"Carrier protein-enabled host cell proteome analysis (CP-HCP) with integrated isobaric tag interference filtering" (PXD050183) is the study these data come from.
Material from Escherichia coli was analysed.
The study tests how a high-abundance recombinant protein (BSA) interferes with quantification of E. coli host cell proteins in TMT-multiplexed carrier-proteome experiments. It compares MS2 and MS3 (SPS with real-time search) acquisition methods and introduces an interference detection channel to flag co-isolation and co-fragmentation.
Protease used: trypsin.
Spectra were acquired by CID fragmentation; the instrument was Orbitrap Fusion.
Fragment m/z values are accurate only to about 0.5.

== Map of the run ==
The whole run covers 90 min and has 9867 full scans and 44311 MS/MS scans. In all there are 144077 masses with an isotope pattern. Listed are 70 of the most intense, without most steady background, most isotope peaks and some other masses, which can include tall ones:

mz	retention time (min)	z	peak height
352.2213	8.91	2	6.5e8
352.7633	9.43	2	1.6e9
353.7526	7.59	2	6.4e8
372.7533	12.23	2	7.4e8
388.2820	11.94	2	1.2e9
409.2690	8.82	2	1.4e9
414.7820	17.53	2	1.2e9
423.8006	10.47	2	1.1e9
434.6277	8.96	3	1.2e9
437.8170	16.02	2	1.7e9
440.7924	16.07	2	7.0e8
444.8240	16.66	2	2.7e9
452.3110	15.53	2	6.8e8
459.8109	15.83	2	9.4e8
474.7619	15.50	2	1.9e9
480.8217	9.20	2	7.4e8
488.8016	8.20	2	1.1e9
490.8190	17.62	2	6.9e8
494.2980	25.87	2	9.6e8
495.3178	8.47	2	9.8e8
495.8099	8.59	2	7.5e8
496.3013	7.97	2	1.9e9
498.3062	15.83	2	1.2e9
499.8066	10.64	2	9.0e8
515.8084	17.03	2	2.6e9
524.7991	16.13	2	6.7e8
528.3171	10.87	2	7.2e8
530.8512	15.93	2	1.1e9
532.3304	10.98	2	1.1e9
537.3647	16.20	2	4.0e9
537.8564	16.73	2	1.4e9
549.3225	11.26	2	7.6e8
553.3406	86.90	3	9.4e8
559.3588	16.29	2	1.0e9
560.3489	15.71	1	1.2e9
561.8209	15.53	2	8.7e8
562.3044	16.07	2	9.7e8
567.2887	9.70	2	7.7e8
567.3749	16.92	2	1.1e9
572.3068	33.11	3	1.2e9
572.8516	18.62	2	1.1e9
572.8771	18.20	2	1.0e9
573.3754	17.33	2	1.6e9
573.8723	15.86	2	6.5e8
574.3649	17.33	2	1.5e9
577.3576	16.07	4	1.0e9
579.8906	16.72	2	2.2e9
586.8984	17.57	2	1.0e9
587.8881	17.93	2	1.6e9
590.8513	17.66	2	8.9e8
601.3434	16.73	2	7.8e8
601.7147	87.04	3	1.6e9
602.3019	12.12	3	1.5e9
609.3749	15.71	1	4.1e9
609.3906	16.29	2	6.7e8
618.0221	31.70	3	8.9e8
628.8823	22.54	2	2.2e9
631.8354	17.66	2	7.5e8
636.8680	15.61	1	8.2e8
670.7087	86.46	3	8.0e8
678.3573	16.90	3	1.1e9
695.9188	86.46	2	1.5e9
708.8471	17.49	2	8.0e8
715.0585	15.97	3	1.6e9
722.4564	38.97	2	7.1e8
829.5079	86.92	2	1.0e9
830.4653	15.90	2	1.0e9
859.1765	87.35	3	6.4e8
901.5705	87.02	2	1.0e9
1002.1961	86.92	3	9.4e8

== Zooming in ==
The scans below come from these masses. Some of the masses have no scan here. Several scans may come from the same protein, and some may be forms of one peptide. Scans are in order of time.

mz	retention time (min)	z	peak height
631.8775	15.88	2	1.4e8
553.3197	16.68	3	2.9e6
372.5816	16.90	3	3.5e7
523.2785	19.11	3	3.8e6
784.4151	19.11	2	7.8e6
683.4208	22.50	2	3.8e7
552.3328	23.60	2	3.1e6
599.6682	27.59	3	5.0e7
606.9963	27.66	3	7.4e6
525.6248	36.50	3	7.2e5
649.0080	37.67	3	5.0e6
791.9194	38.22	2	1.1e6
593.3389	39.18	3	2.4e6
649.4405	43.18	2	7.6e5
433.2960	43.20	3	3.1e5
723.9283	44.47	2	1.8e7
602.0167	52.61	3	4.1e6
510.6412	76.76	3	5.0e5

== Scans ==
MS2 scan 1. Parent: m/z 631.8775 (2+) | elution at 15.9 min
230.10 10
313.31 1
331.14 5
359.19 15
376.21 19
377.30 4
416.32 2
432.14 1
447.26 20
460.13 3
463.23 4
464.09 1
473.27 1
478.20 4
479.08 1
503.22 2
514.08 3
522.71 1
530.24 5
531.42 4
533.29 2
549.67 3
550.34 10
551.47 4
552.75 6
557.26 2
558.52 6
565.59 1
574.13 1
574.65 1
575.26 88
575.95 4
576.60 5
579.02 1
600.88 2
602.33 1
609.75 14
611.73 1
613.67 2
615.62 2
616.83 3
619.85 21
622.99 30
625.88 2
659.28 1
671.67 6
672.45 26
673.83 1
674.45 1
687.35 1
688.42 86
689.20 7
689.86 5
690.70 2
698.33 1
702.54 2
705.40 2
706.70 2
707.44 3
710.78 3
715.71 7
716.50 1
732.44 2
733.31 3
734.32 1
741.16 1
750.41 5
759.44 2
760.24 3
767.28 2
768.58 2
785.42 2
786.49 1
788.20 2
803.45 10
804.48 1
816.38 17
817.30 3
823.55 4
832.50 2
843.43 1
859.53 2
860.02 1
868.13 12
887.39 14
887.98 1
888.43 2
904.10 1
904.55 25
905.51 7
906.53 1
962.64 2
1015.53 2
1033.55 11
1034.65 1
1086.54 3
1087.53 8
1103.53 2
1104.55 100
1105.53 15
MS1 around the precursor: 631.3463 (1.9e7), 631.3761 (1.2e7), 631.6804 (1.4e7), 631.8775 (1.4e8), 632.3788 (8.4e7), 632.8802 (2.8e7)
Ions assigned:
376.21  y1 +K[TMT6plex]
447.26  y2 +A
688.42  y4 +LQ
803.45  y5 +D
904.55  y6 +T
359.19  b1 +[TMT6plex]-E
460.13  b2 +T
816.38  b5 +DLQ
887.39  b6 +A
331.14  a1
575.26  b3 or y3
622.99  precursor-18^2
377.30  y1+i
804.48  y5+i
817.30  b5+i
905.51  y6+i
Top candidate: [TMT6plex]-ETDLQAK[TMT6plex], 0.98
From: Chaperone protein Skp (skp, P0AEU9)

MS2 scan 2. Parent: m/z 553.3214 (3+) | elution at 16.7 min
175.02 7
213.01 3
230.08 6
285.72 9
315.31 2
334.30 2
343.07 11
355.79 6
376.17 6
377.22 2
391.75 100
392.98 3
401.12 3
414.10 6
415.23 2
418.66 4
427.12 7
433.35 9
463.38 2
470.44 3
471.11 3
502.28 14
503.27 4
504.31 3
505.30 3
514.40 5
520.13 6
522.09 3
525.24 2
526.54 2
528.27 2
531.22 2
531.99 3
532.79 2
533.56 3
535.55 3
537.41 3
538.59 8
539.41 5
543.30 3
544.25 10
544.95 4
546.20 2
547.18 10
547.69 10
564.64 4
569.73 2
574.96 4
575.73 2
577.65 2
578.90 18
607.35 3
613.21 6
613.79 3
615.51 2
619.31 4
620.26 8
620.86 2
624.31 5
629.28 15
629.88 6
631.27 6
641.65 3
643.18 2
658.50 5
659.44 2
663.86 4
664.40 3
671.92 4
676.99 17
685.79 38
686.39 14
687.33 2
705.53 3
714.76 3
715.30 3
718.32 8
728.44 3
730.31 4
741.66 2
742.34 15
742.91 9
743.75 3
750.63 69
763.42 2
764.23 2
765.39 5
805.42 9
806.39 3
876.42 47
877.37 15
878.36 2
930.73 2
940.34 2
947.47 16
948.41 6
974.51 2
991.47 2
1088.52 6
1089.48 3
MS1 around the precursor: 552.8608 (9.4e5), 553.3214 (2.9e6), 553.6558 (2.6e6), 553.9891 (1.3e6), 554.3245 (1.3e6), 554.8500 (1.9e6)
Ions assigned:
175.02  y1 +R
502.28  y4 +TLI
631.27  y5 +E
718.32  y6 +S
805.42  y7 +S
876.42  y8 +A
991.47  y9 +D
1088.52  y10 +P
343.07  b1 +[TMT6plex]-I
285.72  b3^2 +AR
391.75  b5^2 +PD
578.90  b9^2
629.28  b10^2 +T
685.79  b11^2 +L
742.34  b12^2 +I
765.39  b5-17
620.26  b10-18^2
676.99  b11-18^2
547.18  precursor-18^3
503.27  y4+i
806.39  y7+i
877.37  y8+i
1089.48  y10+i
Top candidate: [TMT6plex]-IARPDASSETLIR, 0.99
From: Holliday junction branch migration complex subunit RuvA (ruvA, P0A811)

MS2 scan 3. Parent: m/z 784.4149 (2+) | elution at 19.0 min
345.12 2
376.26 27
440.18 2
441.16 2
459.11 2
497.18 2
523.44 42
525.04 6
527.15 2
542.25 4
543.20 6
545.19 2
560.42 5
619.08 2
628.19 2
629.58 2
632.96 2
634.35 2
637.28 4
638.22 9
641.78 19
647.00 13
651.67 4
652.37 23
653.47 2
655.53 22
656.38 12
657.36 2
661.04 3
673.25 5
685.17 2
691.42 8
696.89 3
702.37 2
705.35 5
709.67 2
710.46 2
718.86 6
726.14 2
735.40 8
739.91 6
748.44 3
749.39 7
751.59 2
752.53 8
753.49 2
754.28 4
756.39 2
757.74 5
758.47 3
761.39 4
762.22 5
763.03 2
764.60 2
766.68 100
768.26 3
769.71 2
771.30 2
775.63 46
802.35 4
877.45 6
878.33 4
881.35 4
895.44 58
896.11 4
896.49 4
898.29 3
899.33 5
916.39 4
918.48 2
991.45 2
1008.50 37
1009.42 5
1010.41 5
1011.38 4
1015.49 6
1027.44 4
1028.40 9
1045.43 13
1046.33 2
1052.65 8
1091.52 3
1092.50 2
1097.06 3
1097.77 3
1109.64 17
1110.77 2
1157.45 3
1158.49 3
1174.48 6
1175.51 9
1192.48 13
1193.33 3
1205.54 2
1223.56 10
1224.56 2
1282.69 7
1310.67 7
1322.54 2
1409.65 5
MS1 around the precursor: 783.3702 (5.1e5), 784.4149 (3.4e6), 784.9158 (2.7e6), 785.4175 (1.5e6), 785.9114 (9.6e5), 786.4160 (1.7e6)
Ions assigned:
376.26  y1 +K[TMT6plex]
523.44  y2 +F
652.37  y3 +E
895.44  y5 +EN
1008.50  y6 +L
1109.64  y7 +T
1223.56  y8 +N
1310.67  y9 +S
1409.65  y10 +V
345.12  b4
459.11  b5 +N
673.25  b7 +TL
802.35  b8 +E
916.39  b9 +N
1045.43  b10 +E
1192.48  b11 +F
634.35  y3-18
748.44  y4-18
749.39  y4-17
877.45  y5-18
1091.52  y7-18
647.00  y9-18^2
542.25  b6-18
543.20  b6-17
899.33  b9-17
1027.44  b10-18
1028.40  b10-17
1174.48  b11-18
1175.51  b11-17
775.63  precursor-18^2
653.47  y3+i
878.33  y5-18+i
1009.42  y6+i
1046.33  b10+i
1110.77  y7+i
1193.33  b11+i
1224.56  y8+i
Top candidate: TGVSNTLENEFK[TMT6plex], 0.99
From: Chaperone protein Skp (skp, P0AEU9)

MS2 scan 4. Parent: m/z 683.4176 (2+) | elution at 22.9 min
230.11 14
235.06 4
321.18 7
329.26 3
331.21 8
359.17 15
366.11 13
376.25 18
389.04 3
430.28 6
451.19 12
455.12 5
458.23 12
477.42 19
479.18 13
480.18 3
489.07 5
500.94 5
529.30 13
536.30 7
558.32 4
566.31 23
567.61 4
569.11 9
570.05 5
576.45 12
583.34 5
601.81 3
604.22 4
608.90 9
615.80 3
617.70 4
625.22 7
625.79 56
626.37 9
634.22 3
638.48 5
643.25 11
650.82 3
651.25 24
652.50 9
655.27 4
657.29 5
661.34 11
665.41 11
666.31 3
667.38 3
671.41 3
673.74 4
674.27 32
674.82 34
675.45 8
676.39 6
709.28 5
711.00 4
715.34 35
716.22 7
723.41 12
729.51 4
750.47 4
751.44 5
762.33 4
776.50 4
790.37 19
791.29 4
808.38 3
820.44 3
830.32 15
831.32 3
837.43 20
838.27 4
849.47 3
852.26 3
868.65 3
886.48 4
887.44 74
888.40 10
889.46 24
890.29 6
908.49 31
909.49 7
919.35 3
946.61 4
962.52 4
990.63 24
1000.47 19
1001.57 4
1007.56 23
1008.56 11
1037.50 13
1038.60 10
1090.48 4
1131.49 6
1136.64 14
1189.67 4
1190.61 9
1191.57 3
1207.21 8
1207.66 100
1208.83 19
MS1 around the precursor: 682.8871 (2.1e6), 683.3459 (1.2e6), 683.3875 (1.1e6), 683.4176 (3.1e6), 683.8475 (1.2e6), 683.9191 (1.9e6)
Ions assigned:
376.25  y1 +K[TMT6plex]
477.42  y2 +T
576.45  y3 +V
723.41  y4 +F
837.43  y5 +N
908.49  y6 +A
1007.56  y7 +V
359.17  b1 +[TMT6plex]-E
458.23  b2 +V
529.30  b3 +A
643.25  b4 +N
790.37  b5 +F
889.46  b6 +V
558.32  y3-18
820.44  y5-17
625.22  b4-18
626.37  b4-17
331.21  a1
430.28  a2
962.52  a7
990.63  b7 or y7-17
674.82  precursor-18^2
791.29  b5+i
838.27  y5+i
890.29  b6+i
909.49  y6+i
1008.56  y7+i
Top candidate: [TMT6plex]-EVANFVTK[TMT6plex], 0.99
From: Sugar phosphatase YidA (yidA, P0A8Y5)

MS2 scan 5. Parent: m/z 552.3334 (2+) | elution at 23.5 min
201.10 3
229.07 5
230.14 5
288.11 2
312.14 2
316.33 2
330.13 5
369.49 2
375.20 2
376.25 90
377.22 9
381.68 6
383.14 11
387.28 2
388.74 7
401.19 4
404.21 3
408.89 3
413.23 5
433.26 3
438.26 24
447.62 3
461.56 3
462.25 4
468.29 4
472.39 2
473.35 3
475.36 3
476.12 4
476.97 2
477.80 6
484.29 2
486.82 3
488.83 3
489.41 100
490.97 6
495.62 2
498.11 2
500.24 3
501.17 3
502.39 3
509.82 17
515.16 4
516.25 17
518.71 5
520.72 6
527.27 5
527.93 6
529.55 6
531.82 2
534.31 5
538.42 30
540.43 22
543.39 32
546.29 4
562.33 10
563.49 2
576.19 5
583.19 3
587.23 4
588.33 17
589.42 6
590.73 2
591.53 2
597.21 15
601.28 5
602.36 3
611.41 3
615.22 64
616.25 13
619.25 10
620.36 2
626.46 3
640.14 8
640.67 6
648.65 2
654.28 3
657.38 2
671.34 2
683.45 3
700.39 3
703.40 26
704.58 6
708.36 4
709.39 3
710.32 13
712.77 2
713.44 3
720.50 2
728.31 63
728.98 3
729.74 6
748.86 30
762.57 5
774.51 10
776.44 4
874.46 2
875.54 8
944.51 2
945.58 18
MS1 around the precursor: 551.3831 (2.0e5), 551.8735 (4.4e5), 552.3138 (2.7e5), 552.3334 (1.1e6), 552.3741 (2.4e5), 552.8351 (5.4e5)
Ions assigned:
376.25  y1 +K[TMT6plex]
489.41  y2 +L
588.33  y3 +V
703.40  y4 +D
774.51  y5 +A
875.54  y6 +T
438.26  y6^2
229.07  b2 +DI
330.13  b3 +T
401.19  b4 +A
516.25  b5 +D
615.22  b6 +V
728.31  b7 +L
312.14  b3-18
383.14  b4-18
597.21  b6-18
710.32  b7-18
201.10  a2
543.39  precursor-18^2
377.22  y1+i
589.42  y3+i
616.25  b6+i
704.58  y4+i
Top candidate: DITADVLK[TMT6plex], 0.99
From: Chaperone protein Skp (skp, P0AEU9)

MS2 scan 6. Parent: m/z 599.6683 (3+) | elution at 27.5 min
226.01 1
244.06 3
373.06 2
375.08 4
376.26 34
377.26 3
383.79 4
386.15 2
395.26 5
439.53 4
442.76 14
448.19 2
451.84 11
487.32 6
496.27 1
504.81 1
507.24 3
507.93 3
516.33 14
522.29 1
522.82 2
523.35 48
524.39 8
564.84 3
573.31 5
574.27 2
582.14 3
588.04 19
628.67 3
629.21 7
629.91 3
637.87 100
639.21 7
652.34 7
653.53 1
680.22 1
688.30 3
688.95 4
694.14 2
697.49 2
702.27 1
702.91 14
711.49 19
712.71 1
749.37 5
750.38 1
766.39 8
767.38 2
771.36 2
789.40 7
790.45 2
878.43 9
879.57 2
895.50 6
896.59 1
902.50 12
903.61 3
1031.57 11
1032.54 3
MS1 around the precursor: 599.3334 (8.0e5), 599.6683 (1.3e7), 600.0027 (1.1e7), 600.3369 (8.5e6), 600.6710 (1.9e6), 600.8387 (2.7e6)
Compared with scan 3, this peptide measures about 229.17 Da heavier. The peaks in common include scan 3's y1, y2, y3 and y5. Shifted by that mass: that scan's b5 to 688.30, b7 to 902.50, b8 to 1031.57.
Ions assigned:
376.26  y1 +K[TMT6plex]
523.35  y2 +F
652.34  y3 +E
766.39  y4 +N
383.79  y4^2
895.50  y5 +E
448.19  y5^2
487.32  b3 +[TMT6plex]-TGV
688.30  b5 +SN
789.40  b6 +T
395.26  b6^2
902.50  b7 +L
451.84  b7^2
1031.57  b8 +E
516.33  b8^2
573.31  b9^2 +N
637.87  b10^2 +E
711.49  b11^2 +F
749.37  y4-17
878.43  y5-17
771.36  b6-18
386.15  b6-18^2
442.76  b7-18^2
507.24  b8-18^2
377.26  y1+i
524.39  y2+i
653.53  y3+i
750.38  y4-17+i
767.38  y4+i
790.45  b6+i
879.57  y5-17+i
896.59  y5+i
903.61  b7+i
1032.54  b8+i
Top candidate: [TMT6plex]-TGVSNTLENEFK[TMT6plex], 0.99
From: Chaperone protein Skp (skp, P0AEU9)

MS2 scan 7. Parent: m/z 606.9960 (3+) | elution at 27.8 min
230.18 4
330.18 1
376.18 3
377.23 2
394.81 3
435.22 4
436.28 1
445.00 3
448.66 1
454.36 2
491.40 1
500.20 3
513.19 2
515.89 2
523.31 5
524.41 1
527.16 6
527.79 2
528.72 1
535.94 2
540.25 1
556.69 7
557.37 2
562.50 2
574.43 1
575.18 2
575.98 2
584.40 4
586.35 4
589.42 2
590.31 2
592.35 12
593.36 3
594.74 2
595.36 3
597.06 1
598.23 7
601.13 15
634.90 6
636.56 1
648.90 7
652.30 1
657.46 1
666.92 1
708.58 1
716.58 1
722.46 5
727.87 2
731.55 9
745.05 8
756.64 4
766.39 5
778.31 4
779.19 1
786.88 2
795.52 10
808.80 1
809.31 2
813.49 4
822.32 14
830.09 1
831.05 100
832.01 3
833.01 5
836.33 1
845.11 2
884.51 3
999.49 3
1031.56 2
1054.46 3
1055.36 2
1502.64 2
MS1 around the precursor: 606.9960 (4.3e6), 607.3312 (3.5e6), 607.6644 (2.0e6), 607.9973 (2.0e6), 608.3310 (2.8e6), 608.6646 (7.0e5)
Ions assigned:
376.18  y1 +K[TMT6plex]
523.31  y2 +F
766.39  y4 +NE
515.89  y6^2 +LE[Cation:Na]
745.05  y11^2
584.40  b9^2
648.90  b10^2 +E
722.46  b11^2 +F
884.51  b7-18
601.13  precursor-18^3
524.41  y2+i
Top candidate: [TMT6plex]-TGVSNTLENEFK[TMT6plex] with a sodium ion in place of a proton (+21.982 Da); the site is not settled, 0.40
From: Chaperone protein Skp (skp, P0AEU9), if the peptide is right

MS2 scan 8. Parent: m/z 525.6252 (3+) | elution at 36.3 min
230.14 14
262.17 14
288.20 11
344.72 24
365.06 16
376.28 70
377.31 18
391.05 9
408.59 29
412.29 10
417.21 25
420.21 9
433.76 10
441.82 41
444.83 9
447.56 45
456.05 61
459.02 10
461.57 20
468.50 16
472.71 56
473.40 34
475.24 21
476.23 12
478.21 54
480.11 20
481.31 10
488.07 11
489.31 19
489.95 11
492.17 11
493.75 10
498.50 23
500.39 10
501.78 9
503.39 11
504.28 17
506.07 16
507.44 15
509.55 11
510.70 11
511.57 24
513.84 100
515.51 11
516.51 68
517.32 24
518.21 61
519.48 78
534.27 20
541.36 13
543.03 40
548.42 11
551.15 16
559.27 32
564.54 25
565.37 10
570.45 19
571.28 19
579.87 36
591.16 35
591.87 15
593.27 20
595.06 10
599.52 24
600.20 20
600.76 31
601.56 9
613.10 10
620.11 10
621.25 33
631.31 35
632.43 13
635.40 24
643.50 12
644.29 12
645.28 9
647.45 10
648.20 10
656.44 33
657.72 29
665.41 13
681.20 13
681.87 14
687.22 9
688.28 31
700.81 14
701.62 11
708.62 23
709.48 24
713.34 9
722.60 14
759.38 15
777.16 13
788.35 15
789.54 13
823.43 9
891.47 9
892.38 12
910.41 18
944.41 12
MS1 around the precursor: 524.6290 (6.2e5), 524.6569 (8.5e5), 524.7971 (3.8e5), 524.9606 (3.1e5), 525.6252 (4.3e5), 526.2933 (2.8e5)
Ions assigned:
288.20  y2 +LR
417.21  y3 +E
518.21  y4 +T
631.31  y5 +L
759.38  y6 +Q
559.27  b3 +[TMT6plex]-ESI
688.28  b4 +E
944.41  b6 +QQ
472.71  b6^2
579.87  b8^2 +LT
644.29  b9^2 +E
700.81  b10^2 +L
519.48  precursor-18^3
632.43  y5+i
Top candidate: [TMT6plex]-ESIEQQLTELR, 0.90
From: DNA ligase (ligA, Q8XBL5)

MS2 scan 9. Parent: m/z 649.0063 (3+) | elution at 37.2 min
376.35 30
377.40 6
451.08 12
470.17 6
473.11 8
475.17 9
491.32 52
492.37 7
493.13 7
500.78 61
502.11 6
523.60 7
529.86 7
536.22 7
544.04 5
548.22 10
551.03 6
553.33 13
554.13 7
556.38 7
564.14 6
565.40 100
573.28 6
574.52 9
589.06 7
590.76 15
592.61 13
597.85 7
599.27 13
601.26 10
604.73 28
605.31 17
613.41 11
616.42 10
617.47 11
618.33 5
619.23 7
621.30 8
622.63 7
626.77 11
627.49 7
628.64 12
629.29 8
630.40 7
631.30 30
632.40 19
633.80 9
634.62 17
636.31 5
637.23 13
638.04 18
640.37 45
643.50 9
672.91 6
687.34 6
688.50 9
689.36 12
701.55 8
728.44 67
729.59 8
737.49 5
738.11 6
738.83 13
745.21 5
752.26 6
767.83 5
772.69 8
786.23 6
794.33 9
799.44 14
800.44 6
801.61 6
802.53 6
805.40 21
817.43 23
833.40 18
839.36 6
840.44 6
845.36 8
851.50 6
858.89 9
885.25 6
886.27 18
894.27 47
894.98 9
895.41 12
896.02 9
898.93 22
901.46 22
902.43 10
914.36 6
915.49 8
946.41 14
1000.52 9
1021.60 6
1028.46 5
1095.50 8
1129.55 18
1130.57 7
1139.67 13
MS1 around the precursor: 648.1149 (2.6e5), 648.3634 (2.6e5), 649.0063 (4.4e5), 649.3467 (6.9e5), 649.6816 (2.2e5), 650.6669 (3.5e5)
Ions assigned: no ion series assigned
Top candidate: not identified

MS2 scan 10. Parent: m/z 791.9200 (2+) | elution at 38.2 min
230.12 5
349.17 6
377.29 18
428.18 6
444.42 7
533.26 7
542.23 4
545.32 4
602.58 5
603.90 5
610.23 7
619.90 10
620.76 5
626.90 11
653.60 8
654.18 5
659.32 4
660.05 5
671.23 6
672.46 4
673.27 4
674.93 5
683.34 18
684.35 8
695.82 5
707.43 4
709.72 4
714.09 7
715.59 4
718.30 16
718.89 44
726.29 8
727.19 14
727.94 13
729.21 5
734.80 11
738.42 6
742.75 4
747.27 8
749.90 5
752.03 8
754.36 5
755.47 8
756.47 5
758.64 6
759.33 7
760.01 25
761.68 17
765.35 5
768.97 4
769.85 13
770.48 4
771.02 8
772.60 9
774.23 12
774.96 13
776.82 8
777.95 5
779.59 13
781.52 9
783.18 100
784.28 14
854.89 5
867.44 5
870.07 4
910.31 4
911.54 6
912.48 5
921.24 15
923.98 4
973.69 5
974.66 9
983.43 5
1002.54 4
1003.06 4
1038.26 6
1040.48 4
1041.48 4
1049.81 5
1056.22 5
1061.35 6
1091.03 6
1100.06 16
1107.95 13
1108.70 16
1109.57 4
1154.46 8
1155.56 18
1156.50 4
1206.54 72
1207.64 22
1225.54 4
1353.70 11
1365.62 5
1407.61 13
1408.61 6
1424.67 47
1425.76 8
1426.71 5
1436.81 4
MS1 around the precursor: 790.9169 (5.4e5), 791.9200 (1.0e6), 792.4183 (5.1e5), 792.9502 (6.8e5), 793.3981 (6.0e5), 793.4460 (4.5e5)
Ions assigned:
781.52  y6
910.31  y7 +E
1206.54  y10 +PAQ
377.29  b1 +[TMT6plex]-F
545.32  b3 +PA
673.27  b4 +Q
349.17  a1
783.18  precursor-18^2
1207.64  y10+i
Top candidate: [TMT6plex]-FPAQEQMTFVR, 0.99
From: DNA ligase (ligA, Q8XBL5)

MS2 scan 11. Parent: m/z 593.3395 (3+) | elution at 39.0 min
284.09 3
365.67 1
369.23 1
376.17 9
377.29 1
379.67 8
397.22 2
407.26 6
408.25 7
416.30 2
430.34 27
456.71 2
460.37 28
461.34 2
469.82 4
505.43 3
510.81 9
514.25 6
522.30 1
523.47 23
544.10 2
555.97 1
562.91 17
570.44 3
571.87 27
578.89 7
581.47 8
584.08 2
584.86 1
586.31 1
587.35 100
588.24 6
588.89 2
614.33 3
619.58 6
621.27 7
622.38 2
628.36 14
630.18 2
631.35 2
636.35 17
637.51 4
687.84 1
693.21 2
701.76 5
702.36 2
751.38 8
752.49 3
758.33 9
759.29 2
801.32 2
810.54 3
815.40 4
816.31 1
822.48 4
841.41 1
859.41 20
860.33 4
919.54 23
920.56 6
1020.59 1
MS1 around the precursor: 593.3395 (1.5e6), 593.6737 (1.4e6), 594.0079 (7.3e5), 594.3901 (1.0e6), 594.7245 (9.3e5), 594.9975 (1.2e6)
Ions assigned:
376.17  y1 +K[TMT6plex]
523.47  y2 +F
636.35  y3 +L
751.38  y4 +D
822.48  y5 +A
919.54  y6 +P
460.37  y6^2
510.81  y7^2 +T
621.27  b3 +[TMT6plex]-EYV
758.33  b4 +H
379.67  b4^2
859.41  b5 +T
430.34  b5^2
514.25  b7^2 +PA
571.87  b8^2 +D
628.36  b9^2 +L
570.44  y8-18^2
469.82  b6-18^2
562.91  b8-18^2
587.35  precursor-18^3
377.29  y1+i
622.38  b3+i
637.51  y3+i
752.49  y4+i
759.29  b4+i
860.33  b5+i
920.56  y6+i
Top candidate: [TMT6plex]-EYVHTPADLFK[TMT6plex], 0.99
From: DNA ligase (ligA, Q8XBL5)

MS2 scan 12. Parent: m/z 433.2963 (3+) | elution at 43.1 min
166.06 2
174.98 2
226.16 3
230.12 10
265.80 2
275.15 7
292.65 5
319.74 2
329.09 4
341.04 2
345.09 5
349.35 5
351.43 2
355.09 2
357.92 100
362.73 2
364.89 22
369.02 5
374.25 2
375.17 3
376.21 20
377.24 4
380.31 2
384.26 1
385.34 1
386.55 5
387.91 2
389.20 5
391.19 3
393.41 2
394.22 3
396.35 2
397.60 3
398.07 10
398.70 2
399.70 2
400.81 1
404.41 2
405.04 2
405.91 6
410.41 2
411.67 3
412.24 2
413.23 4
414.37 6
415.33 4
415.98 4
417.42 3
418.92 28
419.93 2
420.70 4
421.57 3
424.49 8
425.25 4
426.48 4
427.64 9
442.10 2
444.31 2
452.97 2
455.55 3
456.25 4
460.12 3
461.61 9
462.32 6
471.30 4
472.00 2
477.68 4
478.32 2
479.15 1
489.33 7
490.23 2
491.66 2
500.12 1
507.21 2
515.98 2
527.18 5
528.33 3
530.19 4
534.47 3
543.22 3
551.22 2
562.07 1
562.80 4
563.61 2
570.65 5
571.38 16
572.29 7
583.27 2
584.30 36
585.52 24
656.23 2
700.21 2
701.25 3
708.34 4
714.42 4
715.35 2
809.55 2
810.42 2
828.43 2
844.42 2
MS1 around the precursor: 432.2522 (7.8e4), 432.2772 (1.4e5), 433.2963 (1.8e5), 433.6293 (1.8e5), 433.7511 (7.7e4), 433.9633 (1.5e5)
Ions assigned:
376.21  y1 +K[TMT6plex]
489.33  y2 +L
714.42  y4 +PQ
357.92  y4^2
584.30  b3 +[TMT6plex]-QLI
461.61  b6^2 +PQL
427.64  precursor-18^3
377.24  y1+i
490.23  y2+i
715.35  y4+i
Top candidate: [TMT6plex]-QLIPQLK[TMT6plex], 0.90
From: Fumarate hydratase class II (fumC, Q8X769)

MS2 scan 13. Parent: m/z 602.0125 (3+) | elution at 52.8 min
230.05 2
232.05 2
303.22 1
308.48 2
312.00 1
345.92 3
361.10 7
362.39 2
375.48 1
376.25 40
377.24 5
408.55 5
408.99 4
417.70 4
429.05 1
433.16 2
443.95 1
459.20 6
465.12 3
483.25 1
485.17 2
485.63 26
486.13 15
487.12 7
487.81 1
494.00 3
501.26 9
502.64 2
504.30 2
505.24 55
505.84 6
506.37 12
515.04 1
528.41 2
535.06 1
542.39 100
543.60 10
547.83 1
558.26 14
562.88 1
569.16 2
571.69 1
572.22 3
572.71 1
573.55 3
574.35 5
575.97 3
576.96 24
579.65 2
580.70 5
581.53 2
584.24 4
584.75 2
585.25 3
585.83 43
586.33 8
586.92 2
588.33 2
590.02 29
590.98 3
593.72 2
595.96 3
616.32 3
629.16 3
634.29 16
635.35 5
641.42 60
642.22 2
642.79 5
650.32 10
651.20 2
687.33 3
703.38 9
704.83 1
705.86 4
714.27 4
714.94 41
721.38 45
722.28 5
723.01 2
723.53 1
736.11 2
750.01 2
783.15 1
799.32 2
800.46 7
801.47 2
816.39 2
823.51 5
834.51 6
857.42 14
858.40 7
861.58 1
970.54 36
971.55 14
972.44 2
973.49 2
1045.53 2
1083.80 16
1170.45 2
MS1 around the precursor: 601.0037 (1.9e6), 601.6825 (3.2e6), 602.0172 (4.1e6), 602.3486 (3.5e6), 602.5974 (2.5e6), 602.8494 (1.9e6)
Ions assigned:
376.25  y1 +K[TMT6plex]
505.24  y2 +E
634.29  y3 +E
721.38  y4 +S
834.51  y5 +L
417.70  y5^2
572.22  b3 +[TMT6plex]-VNE
687.33  b4 +D
800.46  b5 +L
857.42  b6 +G
970.54  b7 +L
485.63  b7^2
1083.80  b8 +L
542.39  b8^2
585.83  b9^2 +S
650.32  b10^2 +E
714.94  b11^2 +E
616.32  y3-18
703.38  y4-18
576.96  b9-18^2
641.42  b10-18^2
705.86  b11-18^2
377.24  y1+i
635.35  y3+i
722.28  y4+i
801.47  b5+i
858.40  b6+i
971.55  b7+i
Top candidate: [TMT6plex]-VNEDLGLLSEEK[TMT6plex], 0.99
From: Fumarate hydratase class II (fumC, Q8X769)

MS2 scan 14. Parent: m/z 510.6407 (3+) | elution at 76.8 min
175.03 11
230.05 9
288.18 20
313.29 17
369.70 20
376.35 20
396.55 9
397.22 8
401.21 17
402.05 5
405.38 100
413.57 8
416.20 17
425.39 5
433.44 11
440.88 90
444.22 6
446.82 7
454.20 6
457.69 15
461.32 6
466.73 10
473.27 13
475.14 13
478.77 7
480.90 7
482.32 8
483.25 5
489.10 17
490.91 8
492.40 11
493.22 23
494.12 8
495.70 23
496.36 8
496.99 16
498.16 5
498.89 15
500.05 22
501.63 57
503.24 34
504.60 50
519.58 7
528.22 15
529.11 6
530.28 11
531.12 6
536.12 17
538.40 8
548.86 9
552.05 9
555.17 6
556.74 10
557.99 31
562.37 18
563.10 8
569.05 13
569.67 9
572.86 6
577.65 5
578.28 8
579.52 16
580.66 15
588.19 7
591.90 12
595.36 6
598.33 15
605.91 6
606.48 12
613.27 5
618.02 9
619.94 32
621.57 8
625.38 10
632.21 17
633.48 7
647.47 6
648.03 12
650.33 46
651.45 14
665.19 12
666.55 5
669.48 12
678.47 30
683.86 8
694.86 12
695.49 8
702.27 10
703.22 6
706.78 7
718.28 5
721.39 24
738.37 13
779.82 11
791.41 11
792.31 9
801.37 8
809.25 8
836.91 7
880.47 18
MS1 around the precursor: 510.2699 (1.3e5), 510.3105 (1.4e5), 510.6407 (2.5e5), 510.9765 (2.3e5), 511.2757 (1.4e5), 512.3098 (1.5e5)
Ions assigned:
175.03  y1 +R
288.18  y2 +I
416.20  y3 +Q
503.24  y4 +S
650.33  y5 +F
721.39  y6 +A
501.63  y9^2 +PLA
572.86  y11^2 +AA
625.38  b5
738.37  b6 +L
369.70  b6^2
405.38  b7^2 +A
880.47  b8 +A
440.88  b8^2
557.99  b10^2 +FS
678.47  b12^2 +QI
528.22  b4 or y10-18^2
504.60  precursor-18^3
651.45  y5+i
Top candidate: [TMT6plex]-VGAAPLAAFSQIR, 0.99
From: DNA ligase (ligA, Q8XBL5)

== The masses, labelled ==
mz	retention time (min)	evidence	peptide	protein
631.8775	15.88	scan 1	[TMT6plex]-ETDLQAK[TMT6plex]	skp
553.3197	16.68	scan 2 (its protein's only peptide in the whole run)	[TMT6plex]-IARPDASSETLIR	ruvA (rests on one peptide)
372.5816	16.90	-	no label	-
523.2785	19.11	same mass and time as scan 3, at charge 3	TGVSNTLENEFK[TMT6plex]	skp
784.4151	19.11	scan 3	TGVSNTLENEFK[TMT6plex]	skp
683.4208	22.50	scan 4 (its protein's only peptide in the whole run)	[TMT6plex]-EVANFVTK[TMT6plex]	yidA (rests on one peptide)
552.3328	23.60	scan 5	DITADVLK[TMT6plex]	skp
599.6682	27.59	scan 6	[TMT6plex]-TGVSNTLENEFK[TMT6plex]	skp
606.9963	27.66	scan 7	[TMT6plex]-TGVSNTLENEFK[TMT6plex] and a sodium ion in place of a proton (+21.982 Da), position not fixed by the fragments (only a guess)	skp, if the peptide is right
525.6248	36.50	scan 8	[TMT6plex]-ESIEQQLTELR	ligA
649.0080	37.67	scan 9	no label	-
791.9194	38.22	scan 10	[TMT6plex]-FPAQEQMTFVR	ligA
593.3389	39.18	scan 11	[TMT6plex]-EYVHTPADLFK[TMT6plex]	ligA
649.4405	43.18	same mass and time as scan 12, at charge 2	[TMT6plex]-QLIPQLK[TMT6plex]	fumC
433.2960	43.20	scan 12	[TMT6plex]-QLIPQLK[TMT6plex]	fumC
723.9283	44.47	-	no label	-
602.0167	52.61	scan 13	[TMT6plex]-VNEDLGLLSEEK[TMT6plex]	fumC
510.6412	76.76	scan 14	[TMT6plex]-VGAAPLAAFSQIR	ligA

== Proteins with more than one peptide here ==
- Scans 1, 3, 5 and 6: 3 peptides of Chaperone protein Skp (skp, P0AEU9). These scans cover residues 40-51, 61-67 and 151-158 of its 161 residues. Scan 7 may belong here too.
- Scans 8, 10, 11 and 14: 4 peptides of DNA ligase (ligA, Q8XBL5). These scans cover residues 2-12, 62-74, 315-325 and 466-476 of its 671 residues.
- Scans 12 and 13: 2 peptides of Fumarate hydratase class II (fumC, Q8X769). These scans cover residues 58-69 and 159-165 of its 467 residues.